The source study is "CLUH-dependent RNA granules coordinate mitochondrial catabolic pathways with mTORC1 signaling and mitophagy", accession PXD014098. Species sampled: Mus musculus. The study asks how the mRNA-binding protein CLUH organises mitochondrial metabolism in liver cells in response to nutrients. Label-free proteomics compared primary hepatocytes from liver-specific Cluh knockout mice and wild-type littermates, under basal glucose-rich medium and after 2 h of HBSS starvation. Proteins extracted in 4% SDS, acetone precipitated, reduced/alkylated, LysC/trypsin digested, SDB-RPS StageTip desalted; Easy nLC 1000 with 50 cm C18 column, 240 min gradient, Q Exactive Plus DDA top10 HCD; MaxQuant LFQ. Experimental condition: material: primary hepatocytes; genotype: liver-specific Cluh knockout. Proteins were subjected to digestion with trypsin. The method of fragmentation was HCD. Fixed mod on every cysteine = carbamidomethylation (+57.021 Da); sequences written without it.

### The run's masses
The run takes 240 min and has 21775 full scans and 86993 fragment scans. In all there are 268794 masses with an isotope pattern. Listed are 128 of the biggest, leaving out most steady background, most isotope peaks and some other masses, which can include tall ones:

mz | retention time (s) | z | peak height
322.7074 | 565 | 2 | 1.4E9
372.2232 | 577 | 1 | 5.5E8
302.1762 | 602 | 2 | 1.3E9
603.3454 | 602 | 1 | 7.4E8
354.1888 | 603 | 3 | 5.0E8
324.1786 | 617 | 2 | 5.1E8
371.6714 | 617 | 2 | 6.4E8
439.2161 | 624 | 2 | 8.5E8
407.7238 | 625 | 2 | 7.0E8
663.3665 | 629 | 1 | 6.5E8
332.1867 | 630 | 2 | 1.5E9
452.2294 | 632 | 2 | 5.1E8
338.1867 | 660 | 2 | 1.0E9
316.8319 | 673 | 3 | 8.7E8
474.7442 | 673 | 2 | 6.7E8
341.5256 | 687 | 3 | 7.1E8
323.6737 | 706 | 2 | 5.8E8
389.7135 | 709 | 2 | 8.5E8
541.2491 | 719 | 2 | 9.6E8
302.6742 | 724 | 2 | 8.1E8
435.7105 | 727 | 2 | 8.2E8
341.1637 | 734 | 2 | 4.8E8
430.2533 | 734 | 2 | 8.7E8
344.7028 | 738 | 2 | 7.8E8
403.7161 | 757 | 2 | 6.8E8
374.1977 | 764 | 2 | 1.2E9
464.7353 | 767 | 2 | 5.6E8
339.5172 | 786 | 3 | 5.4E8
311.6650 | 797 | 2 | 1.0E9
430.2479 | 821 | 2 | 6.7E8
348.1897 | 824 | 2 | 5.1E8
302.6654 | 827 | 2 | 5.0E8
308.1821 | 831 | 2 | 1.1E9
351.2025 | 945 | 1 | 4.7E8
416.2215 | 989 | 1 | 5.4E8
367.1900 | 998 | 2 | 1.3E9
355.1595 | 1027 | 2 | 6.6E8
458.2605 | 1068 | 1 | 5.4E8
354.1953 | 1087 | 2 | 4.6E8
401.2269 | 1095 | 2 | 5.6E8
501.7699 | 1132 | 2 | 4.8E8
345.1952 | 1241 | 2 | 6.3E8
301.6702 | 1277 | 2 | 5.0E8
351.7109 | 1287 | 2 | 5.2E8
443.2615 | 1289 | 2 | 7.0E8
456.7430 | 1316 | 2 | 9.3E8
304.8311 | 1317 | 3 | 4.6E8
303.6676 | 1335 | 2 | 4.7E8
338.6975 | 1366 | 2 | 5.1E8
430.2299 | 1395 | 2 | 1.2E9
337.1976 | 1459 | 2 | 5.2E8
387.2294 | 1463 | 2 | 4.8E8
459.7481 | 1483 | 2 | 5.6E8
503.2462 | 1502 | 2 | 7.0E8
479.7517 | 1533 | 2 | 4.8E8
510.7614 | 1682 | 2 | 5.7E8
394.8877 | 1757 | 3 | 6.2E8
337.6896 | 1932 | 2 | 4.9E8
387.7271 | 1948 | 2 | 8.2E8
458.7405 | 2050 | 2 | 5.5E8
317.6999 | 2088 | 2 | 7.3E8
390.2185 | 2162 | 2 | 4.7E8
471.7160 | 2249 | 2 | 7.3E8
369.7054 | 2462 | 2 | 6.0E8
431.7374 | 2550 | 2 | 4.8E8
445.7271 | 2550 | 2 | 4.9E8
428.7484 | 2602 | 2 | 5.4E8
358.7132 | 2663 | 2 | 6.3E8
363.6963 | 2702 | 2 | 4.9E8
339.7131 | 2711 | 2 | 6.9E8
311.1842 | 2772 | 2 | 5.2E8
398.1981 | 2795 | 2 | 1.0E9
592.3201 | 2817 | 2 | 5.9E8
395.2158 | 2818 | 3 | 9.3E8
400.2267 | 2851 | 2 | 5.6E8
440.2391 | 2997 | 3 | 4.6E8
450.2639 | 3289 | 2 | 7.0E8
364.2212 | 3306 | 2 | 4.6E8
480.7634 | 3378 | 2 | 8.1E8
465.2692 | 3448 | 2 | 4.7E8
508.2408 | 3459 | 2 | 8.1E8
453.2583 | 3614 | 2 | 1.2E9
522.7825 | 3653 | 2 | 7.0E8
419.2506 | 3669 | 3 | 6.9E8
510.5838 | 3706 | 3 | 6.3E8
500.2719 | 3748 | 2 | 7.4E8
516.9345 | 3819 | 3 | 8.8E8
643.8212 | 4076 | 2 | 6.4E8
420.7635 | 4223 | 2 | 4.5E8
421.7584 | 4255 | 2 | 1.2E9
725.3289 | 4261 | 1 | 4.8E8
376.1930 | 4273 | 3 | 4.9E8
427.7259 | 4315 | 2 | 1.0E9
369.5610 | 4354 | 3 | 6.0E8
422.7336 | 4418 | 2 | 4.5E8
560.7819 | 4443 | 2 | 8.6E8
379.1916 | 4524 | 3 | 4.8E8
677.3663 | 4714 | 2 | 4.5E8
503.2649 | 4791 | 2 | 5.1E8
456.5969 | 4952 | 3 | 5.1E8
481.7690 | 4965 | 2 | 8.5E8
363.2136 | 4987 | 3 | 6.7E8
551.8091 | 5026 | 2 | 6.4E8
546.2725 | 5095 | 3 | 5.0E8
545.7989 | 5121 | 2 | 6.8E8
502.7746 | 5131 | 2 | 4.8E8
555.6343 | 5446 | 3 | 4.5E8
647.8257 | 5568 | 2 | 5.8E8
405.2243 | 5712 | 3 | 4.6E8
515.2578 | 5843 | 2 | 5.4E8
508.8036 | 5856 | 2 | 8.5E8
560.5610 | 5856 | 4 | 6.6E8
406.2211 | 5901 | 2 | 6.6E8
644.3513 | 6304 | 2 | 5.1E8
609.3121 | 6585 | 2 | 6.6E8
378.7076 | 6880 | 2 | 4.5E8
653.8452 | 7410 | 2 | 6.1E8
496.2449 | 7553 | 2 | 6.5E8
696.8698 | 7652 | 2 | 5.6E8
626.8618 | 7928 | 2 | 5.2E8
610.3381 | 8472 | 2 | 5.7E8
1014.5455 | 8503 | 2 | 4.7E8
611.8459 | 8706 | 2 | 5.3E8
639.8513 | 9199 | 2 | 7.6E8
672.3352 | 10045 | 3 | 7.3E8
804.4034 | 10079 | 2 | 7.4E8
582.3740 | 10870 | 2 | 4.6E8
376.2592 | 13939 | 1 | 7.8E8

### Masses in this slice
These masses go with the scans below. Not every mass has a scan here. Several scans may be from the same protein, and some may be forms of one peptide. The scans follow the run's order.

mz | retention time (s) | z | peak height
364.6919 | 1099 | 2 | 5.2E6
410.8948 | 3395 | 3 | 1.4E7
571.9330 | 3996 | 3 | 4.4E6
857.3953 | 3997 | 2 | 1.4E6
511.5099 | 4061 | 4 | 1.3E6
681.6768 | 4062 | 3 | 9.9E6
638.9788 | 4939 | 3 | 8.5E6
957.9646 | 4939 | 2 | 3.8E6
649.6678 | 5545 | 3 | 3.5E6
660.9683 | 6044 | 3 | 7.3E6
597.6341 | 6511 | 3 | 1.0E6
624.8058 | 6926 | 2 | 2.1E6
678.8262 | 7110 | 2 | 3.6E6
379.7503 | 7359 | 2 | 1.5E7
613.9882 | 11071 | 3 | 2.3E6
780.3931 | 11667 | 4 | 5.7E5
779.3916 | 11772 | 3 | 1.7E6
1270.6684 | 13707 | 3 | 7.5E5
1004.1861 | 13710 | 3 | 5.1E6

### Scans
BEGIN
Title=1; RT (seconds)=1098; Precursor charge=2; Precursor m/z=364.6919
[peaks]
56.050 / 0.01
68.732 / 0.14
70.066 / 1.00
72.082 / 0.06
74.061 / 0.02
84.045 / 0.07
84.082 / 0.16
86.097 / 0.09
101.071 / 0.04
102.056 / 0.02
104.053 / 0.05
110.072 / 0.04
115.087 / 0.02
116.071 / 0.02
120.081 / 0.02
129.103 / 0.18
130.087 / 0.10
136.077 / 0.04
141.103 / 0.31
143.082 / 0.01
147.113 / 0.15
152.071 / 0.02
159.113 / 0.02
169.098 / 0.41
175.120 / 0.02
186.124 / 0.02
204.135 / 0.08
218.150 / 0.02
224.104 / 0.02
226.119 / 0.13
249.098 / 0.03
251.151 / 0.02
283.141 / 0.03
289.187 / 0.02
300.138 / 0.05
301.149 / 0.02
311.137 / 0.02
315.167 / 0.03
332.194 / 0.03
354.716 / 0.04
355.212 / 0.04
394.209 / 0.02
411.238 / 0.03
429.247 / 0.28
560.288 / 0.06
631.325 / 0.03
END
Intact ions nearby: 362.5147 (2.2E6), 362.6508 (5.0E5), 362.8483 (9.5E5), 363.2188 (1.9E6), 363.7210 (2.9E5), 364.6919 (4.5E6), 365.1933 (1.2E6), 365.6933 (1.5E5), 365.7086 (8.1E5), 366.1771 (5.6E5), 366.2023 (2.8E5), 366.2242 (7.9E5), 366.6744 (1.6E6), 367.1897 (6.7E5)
Match: PAMPQGK, probability 0.99
Annotated peaks: 70.066 imm P | 84.045 imm Q-NH3 | 84.082 imm K-NH3 | 101.071 imm Q | 104.053 imm M | 129.103 y_1-H2O | 130.087 y_1-NH3 | 141.103 a_2 | 147.113 y_1 | 169.098 b_2 | 186.124 y_2-H2O | 204.135 y_2 | 226.119 int PQ | 283.141 int PQG | 300.138 b_3 | 315.167 y_3-NH3 | 332.194 y_3 | 411.238 y_4-H2O | 429.247 y_4 | 560.288 y_5 | 631.325 y_6

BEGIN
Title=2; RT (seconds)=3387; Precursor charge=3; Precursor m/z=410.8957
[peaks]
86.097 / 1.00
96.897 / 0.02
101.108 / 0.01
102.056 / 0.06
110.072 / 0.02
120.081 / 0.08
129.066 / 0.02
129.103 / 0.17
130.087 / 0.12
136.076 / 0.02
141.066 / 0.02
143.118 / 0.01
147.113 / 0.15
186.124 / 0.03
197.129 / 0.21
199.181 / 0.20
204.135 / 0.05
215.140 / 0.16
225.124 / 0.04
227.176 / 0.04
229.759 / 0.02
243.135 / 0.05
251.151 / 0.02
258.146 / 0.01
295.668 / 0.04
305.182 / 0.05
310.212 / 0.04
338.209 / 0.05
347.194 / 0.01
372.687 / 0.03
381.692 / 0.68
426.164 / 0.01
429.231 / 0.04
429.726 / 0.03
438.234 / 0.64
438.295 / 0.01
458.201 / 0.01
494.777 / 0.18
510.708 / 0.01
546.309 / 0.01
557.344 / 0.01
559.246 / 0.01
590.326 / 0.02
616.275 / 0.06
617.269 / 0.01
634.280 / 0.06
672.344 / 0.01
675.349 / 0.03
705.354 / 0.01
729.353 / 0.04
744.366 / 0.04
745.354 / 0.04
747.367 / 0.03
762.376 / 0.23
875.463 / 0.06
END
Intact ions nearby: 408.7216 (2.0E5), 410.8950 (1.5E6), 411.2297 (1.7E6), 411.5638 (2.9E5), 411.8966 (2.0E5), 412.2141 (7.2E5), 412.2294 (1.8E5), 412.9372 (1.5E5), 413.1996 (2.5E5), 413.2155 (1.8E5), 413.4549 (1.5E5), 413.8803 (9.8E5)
Match: unassigned

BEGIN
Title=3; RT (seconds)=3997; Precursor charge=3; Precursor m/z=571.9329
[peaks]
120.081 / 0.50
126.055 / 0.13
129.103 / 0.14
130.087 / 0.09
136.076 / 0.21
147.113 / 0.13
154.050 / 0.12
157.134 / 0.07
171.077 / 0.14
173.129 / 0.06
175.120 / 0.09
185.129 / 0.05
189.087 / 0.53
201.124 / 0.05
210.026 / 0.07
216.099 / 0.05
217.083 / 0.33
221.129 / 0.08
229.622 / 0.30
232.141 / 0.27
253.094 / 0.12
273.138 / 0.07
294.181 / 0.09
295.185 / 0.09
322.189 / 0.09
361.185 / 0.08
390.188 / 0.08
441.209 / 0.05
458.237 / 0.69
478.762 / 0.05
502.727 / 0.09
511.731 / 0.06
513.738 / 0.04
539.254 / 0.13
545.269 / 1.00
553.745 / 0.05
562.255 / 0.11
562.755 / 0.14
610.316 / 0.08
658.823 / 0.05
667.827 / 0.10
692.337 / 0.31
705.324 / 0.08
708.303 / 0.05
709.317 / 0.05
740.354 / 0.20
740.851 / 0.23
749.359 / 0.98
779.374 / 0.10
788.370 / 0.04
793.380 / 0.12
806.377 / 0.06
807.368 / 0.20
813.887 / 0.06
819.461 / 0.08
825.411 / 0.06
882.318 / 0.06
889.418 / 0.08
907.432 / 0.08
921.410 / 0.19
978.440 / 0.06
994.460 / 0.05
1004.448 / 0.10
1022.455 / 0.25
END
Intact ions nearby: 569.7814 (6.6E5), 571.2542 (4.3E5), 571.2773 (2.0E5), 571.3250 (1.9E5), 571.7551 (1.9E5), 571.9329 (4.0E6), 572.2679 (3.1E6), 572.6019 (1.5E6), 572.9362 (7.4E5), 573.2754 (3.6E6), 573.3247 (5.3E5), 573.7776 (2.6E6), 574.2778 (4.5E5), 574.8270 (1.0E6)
Match: SEYDRGVNTFSPEGR, probability 0.99
Annotated peaks: 120.081 imm F | 136.076 imm Y | 175.120 y_1 | 189.087 a_2 | 216.099 int NT | 217.083 b_2 | 229.622 y_4 2+ | 232.141 y_2 | 273.138 y_5 2+ | 361.185 y_3 | 441.209 y_4-NH3 | 458.237 y_4 | 502.727 b_9-H2O 2+ | 511.731 b_9 2+ | 545.269 y_5 | 610.316 y_11 2+ | 658.823 y_12-H2O 2+ | 667.827 y_12 2+ | 692.337 y_6 | 708.303 b_6 | 740.354 y_13-H2O 2+ | 740.851 y_13-NH3 2+ | 749.359 y_13 2+ | 779.374 a_7 | 793.380 y_7 | 807.368 b_7 | 813.887 y_14 2+ | 889.418 y_8-H2O | 907.432 y_8 | 921.410 b_8 | 994.460 a_9 | 1004.448 b_9-H2O | 1022.455 b_9

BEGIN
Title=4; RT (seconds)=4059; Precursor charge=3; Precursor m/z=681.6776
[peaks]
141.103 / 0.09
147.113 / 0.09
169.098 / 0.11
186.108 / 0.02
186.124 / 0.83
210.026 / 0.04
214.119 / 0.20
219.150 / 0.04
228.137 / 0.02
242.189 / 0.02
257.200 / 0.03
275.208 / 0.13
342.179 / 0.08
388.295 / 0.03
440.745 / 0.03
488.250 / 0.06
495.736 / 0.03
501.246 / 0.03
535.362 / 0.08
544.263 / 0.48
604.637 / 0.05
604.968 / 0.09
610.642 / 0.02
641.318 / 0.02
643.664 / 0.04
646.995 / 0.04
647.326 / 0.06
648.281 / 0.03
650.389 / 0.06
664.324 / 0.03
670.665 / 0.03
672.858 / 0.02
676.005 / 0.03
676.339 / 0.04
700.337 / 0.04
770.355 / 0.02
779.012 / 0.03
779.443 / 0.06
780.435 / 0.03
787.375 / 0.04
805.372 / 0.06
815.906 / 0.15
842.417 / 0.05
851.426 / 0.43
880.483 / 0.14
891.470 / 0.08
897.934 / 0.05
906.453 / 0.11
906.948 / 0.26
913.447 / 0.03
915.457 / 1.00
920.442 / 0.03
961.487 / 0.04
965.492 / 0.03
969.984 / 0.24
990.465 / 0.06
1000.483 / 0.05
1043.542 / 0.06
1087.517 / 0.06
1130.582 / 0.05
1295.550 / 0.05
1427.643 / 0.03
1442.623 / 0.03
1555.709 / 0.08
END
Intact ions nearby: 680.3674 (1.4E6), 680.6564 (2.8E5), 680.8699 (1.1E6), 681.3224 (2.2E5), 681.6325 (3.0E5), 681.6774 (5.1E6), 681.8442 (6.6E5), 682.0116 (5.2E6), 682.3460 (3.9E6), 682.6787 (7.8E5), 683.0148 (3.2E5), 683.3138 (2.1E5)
Match: NVQASRQESYTEDFIKK, probability 0.99
Annotated peaks: 147.113 y_1 | 186.124 a_2 | 214.119 b_2 | 242.189 int IK | 257.200 y_2-H2O | 275.208 y_2 | 342.179 b_3 | 388.295 y_3 | 440.745 y_7 2+ | 501.246 int SRQE | 535.362 y_4 | 610.642 y_15 3+ | 643.664 y_16 3+ | 650.389 y_5 | 676.005 prec-NH3 3+ | 676.339 prec-NH3 3+ iso1 | 815.906 y_13 2+ | 842.417 y_14-H2O 2+ | 851.426 y_14 2+ | 880.483 y_7 | 906.453 y_15-H2O 2+ | 906.948 y_15-NH3 2+ | 913.447 b_8 | 915.457 y_15 2+ | 1000.483 b_9 | 1043.542 y_8 | 1130.582 y_9

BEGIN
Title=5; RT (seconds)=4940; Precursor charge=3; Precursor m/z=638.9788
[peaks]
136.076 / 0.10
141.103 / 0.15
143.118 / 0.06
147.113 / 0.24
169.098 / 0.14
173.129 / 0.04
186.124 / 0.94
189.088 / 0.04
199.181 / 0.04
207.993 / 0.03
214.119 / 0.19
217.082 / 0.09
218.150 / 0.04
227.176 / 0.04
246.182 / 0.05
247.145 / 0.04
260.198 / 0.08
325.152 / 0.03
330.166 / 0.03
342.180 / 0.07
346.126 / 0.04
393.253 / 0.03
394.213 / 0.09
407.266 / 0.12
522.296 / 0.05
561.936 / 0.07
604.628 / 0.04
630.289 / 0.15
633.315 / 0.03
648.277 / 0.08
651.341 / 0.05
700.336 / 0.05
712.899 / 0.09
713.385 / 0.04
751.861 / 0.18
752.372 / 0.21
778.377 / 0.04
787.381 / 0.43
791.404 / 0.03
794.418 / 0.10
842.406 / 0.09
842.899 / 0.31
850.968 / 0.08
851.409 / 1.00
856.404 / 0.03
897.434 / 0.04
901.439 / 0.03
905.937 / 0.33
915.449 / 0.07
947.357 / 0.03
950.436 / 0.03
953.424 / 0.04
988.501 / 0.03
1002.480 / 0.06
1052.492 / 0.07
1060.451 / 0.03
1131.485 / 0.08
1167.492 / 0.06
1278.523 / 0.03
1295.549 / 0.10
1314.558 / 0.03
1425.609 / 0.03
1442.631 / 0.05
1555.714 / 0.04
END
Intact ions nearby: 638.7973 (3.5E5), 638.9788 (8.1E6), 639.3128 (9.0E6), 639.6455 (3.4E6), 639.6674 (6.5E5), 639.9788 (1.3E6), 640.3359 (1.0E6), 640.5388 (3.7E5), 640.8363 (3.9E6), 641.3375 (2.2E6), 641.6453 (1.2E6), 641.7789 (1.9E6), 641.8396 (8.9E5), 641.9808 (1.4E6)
Against scan 4, this peptide measures about 128.10 Da lighter. The peaks in common include that scan's b_2, b_3 and y_1. Shifted by that mass: that scan's y_3 to 260.198 (y_2 here), y_4 to 407.266 (y_3 here), y_5 to 522.296 (y_4 here), y_8 to 915.449 (y_7 here), y_9 to 1002.480 (y_8 here).
Match: NVQASRQESYTEDFIK, probability 0.99
Annotated peaks: 136.076 imm Y | 147.113 y_1 | 186.124 a_2 | 189.088 int ES-CO | 214.119 b_2 | 217.082 int ES | 260.198 y_2 | 325.152 b_3-NH3 | 342.180 b_3 | 346.126 int TED | 407.266 y_3 | 522.296 y_4 | 630.289 y_10 2+ | 651.341 y_5 | 751.861 y_12 2+ | 778.377 y_13-H2O 2+ | 787.381 y_13 2+ | 842.406 y_14-H2O 2+ | 842.899 y_14-NH3 2+ | 851.409 y_14 2+ | 897.434 y_7-H2O | 915.449 y_7 | 1002.480 y_8

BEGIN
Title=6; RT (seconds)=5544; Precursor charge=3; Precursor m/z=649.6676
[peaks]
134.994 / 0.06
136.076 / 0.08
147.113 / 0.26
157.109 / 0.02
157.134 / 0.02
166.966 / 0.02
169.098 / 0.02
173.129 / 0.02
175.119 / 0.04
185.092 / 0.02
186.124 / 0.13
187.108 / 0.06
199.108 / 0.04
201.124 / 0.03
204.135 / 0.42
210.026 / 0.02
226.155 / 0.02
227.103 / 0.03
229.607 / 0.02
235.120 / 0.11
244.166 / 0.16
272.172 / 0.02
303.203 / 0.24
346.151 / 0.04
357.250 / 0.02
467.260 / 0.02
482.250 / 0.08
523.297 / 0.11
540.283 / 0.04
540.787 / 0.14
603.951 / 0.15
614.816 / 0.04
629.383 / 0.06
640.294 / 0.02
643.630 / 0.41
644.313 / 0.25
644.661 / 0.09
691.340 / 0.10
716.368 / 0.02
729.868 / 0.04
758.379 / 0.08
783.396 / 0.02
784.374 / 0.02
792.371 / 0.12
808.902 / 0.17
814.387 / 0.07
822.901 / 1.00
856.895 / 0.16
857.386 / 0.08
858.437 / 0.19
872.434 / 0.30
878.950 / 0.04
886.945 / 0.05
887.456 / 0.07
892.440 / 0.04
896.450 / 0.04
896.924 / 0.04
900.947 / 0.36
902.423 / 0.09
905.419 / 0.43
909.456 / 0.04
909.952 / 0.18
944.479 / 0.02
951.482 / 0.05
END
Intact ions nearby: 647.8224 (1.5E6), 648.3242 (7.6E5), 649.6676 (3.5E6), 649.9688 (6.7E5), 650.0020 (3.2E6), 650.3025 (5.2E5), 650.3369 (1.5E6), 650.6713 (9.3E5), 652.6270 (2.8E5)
Match: RGGPNYQEGLRVMGEVGK, probability 0.90
Annotated peaks: 136.076 imm Y | 147.113 y_1 | 186.124 y_2-H2O | 187.108 y_2-NH3 | 204.135 y_2 | 303.203 y_3 | 482.250 b_5 | 523.297 y_10 2+ | 614.816 b_11 2+ | 729.868 b_13 2+ | 758.379 b_14 2+ | 814.387 b_15-NH3 2+ | 822.901 b_15 2+ | 872.434 b_16 2+ | 886.945 y_17-H2O 2+ | 892.440 b_17-NH3 2+ | 900.947 b_17 2+

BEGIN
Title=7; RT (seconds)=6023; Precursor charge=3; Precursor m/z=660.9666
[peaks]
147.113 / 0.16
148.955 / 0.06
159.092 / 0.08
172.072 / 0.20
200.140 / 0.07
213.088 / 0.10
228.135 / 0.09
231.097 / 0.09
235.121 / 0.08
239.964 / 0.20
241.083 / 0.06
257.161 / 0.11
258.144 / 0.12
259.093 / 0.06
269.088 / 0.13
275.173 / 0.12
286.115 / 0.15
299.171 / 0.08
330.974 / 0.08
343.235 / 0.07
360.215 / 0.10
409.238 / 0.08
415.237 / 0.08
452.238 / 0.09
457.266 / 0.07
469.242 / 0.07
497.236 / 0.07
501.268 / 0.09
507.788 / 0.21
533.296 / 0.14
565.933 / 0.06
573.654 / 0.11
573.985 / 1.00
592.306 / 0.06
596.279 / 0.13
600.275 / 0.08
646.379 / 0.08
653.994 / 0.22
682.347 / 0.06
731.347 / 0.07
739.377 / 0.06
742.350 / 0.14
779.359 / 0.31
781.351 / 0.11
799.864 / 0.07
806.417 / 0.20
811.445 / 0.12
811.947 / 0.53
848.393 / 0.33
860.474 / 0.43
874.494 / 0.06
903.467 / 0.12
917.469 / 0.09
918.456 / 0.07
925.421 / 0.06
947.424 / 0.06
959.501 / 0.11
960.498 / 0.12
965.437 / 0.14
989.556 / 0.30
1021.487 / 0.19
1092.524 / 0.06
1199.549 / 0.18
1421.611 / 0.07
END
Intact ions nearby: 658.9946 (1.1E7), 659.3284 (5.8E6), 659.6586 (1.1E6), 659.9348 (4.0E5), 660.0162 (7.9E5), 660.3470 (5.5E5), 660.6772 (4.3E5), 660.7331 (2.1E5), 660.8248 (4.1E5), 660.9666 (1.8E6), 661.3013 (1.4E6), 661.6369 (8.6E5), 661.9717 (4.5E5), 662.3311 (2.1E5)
Match: no peptide assigned

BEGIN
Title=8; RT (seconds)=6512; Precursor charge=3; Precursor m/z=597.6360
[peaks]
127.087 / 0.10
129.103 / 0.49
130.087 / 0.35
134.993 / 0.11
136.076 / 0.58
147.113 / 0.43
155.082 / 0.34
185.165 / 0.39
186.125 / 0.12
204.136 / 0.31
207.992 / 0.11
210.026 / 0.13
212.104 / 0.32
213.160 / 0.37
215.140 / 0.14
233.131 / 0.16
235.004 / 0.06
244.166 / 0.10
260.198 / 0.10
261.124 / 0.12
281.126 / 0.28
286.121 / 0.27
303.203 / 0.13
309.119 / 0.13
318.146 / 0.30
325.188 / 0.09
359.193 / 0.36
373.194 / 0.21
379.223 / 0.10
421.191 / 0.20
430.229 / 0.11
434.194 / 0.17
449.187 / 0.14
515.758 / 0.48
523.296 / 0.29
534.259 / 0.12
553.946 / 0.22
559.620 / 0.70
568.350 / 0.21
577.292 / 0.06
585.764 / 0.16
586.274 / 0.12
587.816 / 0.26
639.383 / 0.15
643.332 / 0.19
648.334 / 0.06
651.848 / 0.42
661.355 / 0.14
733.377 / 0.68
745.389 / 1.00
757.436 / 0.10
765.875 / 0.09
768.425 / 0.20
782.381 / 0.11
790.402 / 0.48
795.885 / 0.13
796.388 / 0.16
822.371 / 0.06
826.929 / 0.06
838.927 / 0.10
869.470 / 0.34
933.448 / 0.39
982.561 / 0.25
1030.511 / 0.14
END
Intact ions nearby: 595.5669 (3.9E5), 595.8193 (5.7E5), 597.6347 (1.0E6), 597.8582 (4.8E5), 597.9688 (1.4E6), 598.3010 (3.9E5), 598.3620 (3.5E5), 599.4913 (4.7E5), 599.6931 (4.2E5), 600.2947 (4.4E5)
Relative to scan 6, the neutral mass is about 156.09 Da lighter. The peaks in common include scan 6's y_1, y_2, y_3 and y_10 2+.
Match: GGPNYQEGLRVMGEVGK, probability 0.99
Annotated peaks: 129.103 y_1-H2O | 130.087 y_1-NH3 | 136.076 imm Y | 147.113 y_1 | 186.125 y_2-H2O | 204.136 y_2 | 212.104 b_3 | 303.203 y_3 | 309.119 b_4-NH3 | 523.296 y_10 2+ | 559.620 y_15 3+ | 577.292 b_11-H2O 2+ | 587.816 y_11 2+ | 643.332 y_12-NH3 2+ | 651.848 y_12 2+ | 733.377 y_13 2+ | 790.402 y_14 2+ | 838.927 y_15 2+

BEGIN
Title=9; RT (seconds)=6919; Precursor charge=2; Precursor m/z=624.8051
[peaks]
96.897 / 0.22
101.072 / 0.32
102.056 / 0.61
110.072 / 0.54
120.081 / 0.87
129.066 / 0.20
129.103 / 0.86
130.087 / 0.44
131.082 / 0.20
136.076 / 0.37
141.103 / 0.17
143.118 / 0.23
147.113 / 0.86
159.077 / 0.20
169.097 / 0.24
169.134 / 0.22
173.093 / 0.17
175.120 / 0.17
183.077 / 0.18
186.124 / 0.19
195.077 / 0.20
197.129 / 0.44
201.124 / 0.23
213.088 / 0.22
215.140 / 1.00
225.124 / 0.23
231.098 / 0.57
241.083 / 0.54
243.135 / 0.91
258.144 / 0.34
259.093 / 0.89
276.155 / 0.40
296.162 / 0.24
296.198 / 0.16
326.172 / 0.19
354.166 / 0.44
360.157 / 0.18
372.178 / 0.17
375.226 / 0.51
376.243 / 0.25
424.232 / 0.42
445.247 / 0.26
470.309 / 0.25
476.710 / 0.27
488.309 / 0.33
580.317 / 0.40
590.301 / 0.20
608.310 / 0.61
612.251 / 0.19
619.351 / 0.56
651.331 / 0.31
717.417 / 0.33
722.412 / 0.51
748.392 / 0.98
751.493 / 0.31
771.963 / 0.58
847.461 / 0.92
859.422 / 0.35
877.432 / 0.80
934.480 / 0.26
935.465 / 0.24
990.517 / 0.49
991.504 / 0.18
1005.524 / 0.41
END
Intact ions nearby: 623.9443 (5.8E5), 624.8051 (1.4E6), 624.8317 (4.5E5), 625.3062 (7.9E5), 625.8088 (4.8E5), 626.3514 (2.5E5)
Match: EELEEMLVEK, probability 0.99
Annotated peaks: 102.056 a_1 | 129.103 y_1-H2O | 130.087 y_1-NH3 | 147.113 y_1 | 231.098 a_2 | 241.083 b_2-H2O | 258.144 y_2-H2O | 259.093 b_2 | 276.155 y_2 | 354.166 b_3-H2O | 372.178 b_3 | 375.226 y_3 | 488.309 y_4 | 612.251 b_5-H2O | 619.351 y_5 | 748.392 y_6 | 859.422 y_7-H2O | 877.432 y_7 | 990.517 y_8

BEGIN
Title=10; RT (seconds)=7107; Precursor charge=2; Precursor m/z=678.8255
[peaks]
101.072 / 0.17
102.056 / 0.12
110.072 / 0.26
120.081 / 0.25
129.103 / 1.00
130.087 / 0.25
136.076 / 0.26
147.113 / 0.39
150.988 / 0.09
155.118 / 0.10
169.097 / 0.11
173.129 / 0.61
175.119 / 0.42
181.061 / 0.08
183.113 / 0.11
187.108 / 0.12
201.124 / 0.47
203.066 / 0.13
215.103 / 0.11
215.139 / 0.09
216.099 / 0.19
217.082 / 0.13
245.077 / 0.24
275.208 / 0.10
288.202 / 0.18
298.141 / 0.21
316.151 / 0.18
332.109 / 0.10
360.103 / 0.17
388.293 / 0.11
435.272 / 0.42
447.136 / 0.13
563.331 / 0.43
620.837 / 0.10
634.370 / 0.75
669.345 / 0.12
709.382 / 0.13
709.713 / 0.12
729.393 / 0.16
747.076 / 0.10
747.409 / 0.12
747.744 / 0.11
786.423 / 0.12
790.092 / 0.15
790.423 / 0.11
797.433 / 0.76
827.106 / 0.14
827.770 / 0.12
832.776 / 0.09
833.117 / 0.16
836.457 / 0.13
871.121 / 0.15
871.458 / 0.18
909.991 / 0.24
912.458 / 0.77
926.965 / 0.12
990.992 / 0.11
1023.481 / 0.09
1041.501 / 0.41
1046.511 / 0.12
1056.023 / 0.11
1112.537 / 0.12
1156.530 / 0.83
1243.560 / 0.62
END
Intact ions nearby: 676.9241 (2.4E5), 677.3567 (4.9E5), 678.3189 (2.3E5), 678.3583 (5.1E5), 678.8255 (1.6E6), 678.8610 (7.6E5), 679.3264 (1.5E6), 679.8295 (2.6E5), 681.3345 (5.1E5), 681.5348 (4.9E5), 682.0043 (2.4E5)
Match: LSDEDYAQFIR, probability 0.99
Annotated peaks: 101.072 imm Q | 102.056 imm E | 120.081 imm F | 136.076 imm Y | 173.129 a_2 | 175.119 y_1 | 183.113 b_2-H2O | 201.124 b_2 | 203.066 int SD | 217.082 int DE-CO | 245.077 int DE | 288.202 y_2 | 298.141 b_3-H2O | 316.151 b_3 | 332.109 int SDE | 360.103 int DED | 435.272 y_3 | 447.136 int SDED | 563.331 y_4 | 634.370 y_5 | 797.433 y_6 | 912.458 y_7 | 1041.501 y_8 | 1156.530 y_9 | 1243.560 y_10

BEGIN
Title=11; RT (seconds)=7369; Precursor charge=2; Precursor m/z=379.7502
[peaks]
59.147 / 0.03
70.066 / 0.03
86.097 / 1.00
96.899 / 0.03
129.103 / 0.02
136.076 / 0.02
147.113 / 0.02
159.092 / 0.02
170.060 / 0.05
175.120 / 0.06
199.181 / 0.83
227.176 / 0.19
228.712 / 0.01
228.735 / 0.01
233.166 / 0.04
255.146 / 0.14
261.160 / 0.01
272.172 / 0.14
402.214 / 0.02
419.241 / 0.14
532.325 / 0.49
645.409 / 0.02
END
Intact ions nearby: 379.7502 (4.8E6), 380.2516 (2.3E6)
Match: no reliable match

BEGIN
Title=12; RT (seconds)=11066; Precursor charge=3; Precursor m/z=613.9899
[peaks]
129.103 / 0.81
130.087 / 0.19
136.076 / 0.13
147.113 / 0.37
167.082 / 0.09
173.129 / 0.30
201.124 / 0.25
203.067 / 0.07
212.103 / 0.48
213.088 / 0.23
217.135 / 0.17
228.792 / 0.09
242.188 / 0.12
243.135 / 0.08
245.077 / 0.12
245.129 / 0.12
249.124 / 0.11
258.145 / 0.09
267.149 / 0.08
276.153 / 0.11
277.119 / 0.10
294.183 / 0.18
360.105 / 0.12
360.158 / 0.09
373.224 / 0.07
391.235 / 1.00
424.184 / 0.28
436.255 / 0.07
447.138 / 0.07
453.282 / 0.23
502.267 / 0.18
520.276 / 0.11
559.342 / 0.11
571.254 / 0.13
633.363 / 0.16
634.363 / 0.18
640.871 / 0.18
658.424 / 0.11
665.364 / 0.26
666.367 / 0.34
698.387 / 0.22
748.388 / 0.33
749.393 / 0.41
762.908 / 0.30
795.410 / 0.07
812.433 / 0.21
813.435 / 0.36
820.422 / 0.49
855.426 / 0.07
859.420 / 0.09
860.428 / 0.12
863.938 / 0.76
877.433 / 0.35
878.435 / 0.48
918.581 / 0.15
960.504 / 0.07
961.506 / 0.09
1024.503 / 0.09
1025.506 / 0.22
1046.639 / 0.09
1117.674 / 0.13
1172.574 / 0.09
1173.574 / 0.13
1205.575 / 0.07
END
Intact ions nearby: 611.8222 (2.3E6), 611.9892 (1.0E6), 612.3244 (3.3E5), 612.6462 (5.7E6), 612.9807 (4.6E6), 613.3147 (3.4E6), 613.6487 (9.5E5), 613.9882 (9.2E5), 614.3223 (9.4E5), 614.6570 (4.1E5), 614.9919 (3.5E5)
Compared with scan 10, this peptide measures about 483.31 Da heavier. The peaks in common include that scan's b_2. Moved by the same mass: scan 10's y_1 to 658.424 (y_5 here), y_3 to 918.581 (y_7 here), y_4 to 1046.639 (y_8 here), y_5 to 1117.674 (y_9 here).
Match: LSDEDYAQFIRLLEK, probability 0.99
Annotated peaks: 129.103 y_1-H2O | 130.087 y_1-NH3 | 136.076 imm Y | 147.113 y_1 | 173.129 a_2 | 201.124 b_2 | 258.145 y_2-H2O | 276.153 y_2 | 360.105 int DED | 447.138 int SDED | 559.342 y_9 2+ | 640.871 y_10 2+ | 658.424 y_5 | 698.387 y_11 2+ | 762.908 y_12 2+ | 820.422 y_13 2+ | 855.426 y_14-NH3 2+ | 863.938 y_14 2+ | 918.581 y_7 | 1046.639 y_8 | 1117.674 y_9
Apparently also in the isolation window: KIPNPDFFEDLEPFK (3+, m/z 612.65): 242.188 b_2 | 294.183 y_2 | 391.235 y_3 | 453.282 b_4 | 520.276 y_4 | 633.363 y_5 | 665.364 b_6 | 748.388 y_6 | 812.433 b_7 | 877.433 y_7 | 1024.503 y_8

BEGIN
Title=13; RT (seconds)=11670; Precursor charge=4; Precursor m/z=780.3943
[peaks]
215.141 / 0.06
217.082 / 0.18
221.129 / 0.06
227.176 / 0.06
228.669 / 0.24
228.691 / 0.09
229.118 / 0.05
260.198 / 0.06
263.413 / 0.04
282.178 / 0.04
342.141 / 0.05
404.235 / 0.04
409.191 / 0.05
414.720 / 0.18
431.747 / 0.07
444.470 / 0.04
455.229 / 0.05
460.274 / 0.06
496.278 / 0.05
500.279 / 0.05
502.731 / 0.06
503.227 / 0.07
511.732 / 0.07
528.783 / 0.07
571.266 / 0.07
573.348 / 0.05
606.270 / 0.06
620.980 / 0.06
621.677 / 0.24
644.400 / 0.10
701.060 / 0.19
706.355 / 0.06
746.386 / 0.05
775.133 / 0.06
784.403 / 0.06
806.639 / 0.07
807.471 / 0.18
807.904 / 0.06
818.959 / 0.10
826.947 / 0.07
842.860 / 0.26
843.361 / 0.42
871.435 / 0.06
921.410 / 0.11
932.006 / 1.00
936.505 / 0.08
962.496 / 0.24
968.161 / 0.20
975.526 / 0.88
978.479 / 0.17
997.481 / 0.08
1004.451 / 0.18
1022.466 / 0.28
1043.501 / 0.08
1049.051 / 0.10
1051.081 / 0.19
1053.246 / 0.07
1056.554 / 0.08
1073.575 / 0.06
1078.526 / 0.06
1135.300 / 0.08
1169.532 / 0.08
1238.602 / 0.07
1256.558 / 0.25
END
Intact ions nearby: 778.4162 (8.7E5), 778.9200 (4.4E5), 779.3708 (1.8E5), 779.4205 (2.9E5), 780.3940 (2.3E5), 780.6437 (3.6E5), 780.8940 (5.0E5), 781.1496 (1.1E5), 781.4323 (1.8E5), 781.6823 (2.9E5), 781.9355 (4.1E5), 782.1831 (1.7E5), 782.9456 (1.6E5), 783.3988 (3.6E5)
Compared with scan 3, the neutral mass is about 1404.77 Da heavier. The peaks in common include scan 3's b_2, b_8, b_9 and b_9 2+. Moved by the same mass, divided by the ion's charge: that scan's y_4 2+ to 932.006 (y_16 2+ here), y_5 2+ to 975.526 (y_17 2+ here).
Match: SEYDRGVNTFSPEGRLFQVEYAIEAIK, probability 0.90
Annotated peaks: 217.082 b_2 | 229.118 int VE | 260.198 y_2 | 404.235 y_7 2+ | 460.274 y_4 | 502.731 b_9-H2O 2+ | 503.227 b_9-NH3 2+ | 511.732 b_9 2+ | 621.677 y_16 3+ | 644.400 y_6 | 807.471 y_7 | 818.959 y_14 2+ | 921.410 b_8 | 932.006 y_16 2+ | 936.505 y_8 | 968.161 y_25 3+ | 975.526 y_17 2+ | 978.479 b_17 2+ | 1004.451 b_9-H2O | 1022.466 b_9 | 1049.051 y_18 2+ | 1169.532 b_10 | 1256.558 b_11

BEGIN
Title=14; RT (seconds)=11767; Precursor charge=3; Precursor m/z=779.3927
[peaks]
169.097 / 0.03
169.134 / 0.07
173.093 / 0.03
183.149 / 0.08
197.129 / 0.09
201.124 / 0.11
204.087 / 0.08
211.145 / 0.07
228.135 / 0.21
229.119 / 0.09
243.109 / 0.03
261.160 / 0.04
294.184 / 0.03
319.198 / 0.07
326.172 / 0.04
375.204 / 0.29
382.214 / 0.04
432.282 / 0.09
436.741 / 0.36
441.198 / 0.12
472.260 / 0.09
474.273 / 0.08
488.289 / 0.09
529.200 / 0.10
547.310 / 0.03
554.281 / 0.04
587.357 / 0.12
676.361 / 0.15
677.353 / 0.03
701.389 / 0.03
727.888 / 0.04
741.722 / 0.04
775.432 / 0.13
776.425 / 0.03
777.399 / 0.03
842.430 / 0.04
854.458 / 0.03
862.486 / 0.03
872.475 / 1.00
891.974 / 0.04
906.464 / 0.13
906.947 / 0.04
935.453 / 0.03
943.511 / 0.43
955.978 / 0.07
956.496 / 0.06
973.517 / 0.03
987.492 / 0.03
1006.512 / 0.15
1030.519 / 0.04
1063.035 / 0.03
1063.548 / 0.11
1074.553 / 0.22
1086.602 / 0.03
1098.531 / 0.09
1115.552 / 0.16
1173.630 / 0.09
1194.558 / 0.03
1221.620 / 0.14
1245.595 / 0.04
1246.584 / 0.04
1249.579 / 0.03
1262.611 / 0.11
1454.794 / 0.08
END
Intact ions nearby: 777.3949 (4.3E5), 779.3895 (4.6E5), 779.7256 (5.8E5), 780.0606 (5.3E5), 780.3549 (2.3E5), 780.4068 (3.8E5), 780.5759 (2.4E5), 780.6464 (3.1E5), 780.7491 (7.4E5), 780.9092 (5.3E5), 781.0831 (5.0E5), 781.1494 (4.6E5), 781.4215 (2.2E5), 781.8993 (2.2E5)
Match: no reliable match

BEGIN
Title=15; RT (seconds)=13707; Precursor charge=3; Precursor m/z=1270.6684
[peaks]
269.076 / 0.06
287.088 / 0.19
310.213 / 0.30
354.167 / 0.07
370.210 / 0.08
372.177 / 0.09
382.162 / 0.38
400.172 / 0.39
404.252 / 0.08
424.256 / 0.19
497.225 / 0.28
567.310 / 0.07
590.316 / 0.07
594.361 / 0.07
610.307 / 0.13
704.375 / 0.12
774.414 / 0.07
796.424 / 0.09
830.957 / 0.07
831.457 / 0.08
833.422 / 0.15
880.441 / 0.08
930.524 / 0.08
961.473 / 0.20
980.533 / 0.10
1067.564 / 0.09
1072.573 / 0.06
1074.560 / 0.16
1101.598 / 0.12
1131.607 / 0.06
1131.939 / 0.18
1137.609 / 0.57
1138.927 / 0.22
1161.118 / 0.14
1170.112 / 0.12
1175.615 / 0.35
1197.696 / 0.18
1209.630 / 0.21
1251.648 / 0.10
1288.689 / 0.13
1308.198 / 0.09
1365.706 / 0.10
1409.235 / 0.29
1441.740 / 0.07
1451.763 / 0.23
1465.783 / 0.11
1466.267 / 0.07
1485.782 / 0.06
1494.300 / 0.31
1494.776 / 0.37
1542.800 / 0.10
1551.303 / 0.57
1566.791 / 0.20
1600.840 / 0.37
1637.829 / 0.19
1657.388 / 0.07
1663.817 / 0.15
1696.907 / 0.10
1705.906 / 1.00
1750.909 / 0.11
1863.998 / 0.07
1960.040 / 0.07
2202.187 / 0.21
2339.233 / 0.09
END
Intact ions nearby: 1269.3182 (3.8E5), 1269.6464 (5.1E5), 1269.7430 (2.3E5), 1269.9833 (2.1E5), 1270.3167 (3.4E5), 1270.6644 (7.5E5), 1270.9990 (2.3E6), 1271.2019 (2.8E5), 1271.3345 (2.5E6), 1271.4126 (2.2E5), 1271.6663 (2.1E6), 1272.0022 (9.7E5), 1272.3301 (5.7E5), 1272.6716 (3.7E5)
Match: none found

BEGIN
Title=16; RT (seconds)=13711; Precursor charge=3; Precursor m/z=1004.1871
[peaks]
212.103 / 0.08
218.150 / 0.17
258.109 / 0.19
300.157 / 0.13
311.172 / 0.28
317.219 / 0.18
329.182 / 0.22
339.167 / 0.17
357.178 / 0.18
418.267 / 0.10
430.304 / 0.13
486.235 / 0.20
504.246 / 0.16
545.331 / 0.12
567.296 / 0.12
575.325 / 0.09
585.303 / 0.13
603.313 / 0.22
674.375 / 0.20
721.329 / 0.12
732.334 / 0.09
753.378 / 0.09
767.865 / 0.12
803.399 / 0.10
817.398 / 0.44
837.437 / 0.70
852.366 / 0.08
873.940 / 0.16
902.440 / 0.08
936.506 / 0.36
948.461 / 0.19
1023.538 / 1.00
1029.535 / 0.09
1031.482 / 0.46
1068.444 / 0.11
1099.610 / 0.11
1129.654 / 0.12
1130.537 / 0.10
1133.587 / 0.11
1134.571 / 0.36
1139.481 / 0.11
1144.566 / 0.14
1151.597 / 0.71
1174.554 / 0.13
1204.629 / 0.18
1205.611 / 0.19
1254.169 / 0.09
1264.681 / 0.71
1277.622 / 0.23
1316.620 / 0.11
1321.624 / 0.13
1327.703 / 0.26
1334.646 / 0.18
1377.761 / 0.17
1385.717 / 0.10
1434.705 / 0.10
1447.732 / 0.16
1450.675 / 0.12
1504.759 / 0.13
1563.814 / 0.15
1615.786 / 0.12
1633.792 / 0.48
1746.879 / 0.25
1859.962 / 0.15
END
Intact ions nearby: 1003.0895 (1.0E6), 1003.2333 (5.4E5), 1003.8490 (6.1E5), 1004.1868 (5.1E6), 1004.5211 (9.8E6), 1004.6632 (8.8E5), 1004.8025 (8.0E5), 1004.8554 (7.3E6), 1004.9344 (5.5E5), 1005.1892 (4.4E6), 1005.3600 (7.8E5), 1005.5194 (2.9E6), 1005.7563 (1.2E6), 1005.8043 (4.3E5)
Match: EAGVFVPRSFDELGEIIQSVYEDLVAK, probability 0.99
Annotated peaks: 218.150 y_2 | 258.109 b_3 | 300.157 int ELG | 317.219 y_3 | 329.182 a_4 | 339.167 b_4-H2O | 357.178 b_4 | 430.304 y_4 | 486.235 b_5-H2O | 504.246 b_5 | 545.331 y_5 | 567.296 y_10-H2O 2+ | 585.303 b_6-H2O | 603.313 b_6 | 674.375 y_6 | 732.334 int PRSFDE | 817.398 b_15 2+ | 837.437 y_7 | 873.940 b_16 2+ | 936.506 y_8 | 1023.538 y_9 | 1133.587 y_10-H2O | 1134.571 y_10-NH3 | 1151.597 y_10 | 1204.629 y_21 2+ | 1254.169 y_22 2+ | 1264.681 y_11 | 1316.620 b_12-H2O | 1327.703 y_23 2+ | 1334.646 b_12 | 1377.761 y_12 | 1447.732 b_13 | 1504.759 b_14 | 1615.786 b_15-H2O | 1633.792 b_15 | 1746.879 b_16 | 1859.962 b_17

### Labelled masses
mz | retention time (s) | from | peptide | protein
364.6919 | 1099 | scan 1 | PAMPQGK | Acly
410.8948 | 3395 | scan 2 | unassigned | -
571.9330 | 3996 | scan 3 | SEYDRGVNTFSPEGR | Psma5
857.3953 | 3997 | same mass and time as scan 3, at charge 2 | SEYDRGVNTFSPEGR | Psma5
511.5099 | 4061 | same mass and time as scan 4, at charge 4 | NVQASRQESYTEDFIKK | Mrps9
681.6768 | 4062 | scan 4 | NVQASRQESYTEDFIKK | Mrps9
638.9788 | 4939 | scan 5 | NVQASRQESYTEDFIK | Mrps9
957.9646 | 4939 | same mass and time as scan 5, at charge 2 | NVQASRQESYTEDFIK | Mrps9
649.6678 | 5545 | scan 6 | RGGPNYQEGLRVMGEVGK | Acly
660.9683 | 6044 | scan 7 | unassigned | -
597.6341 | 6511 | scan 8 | GGPNYQEGLRVMGEVGK | Acly
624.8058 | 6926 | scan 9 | EELEEMLVEK | Mrps9
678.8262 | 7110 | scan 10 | LSDEDYAQFIR | Mrps9
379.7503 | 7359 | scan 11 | unassigned | -
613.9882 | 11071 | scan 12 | LSDEDYAQFIRLLEK | Mrps9
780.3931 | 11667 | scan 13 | SEYDRGVNTFSPEGRLFQVEYAIEAIK | Psma5
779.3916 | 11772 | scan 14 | unassigned | -
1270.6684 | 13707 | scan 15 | unassigned | -
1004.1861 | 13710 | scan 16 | EAGVFVPRSFDELGEIIQSVYEDLVAK | Acly

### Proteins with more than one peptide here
- Scans 1, 6, 8 and 16: 4 peptides of ATP-citrate synthase (Acly, Q91V92). These scans cover residues 379-396, 472-478 and 771-797 of its 1091 residues.
- Scans 3 and 13: 2 peptides of Proteasome subunit alpha type-5 (Psma5, Q9Z2U1). These scans cover residues 6-32 of its 241 residues.
- Scans 4, 5, 9, 10 and 12: 5 peptides of Small ribosomal subunit protein uS9m (Mrps9, Q9D7N3). These scans cover residues 60-76 and 197-221 of its 390 residues.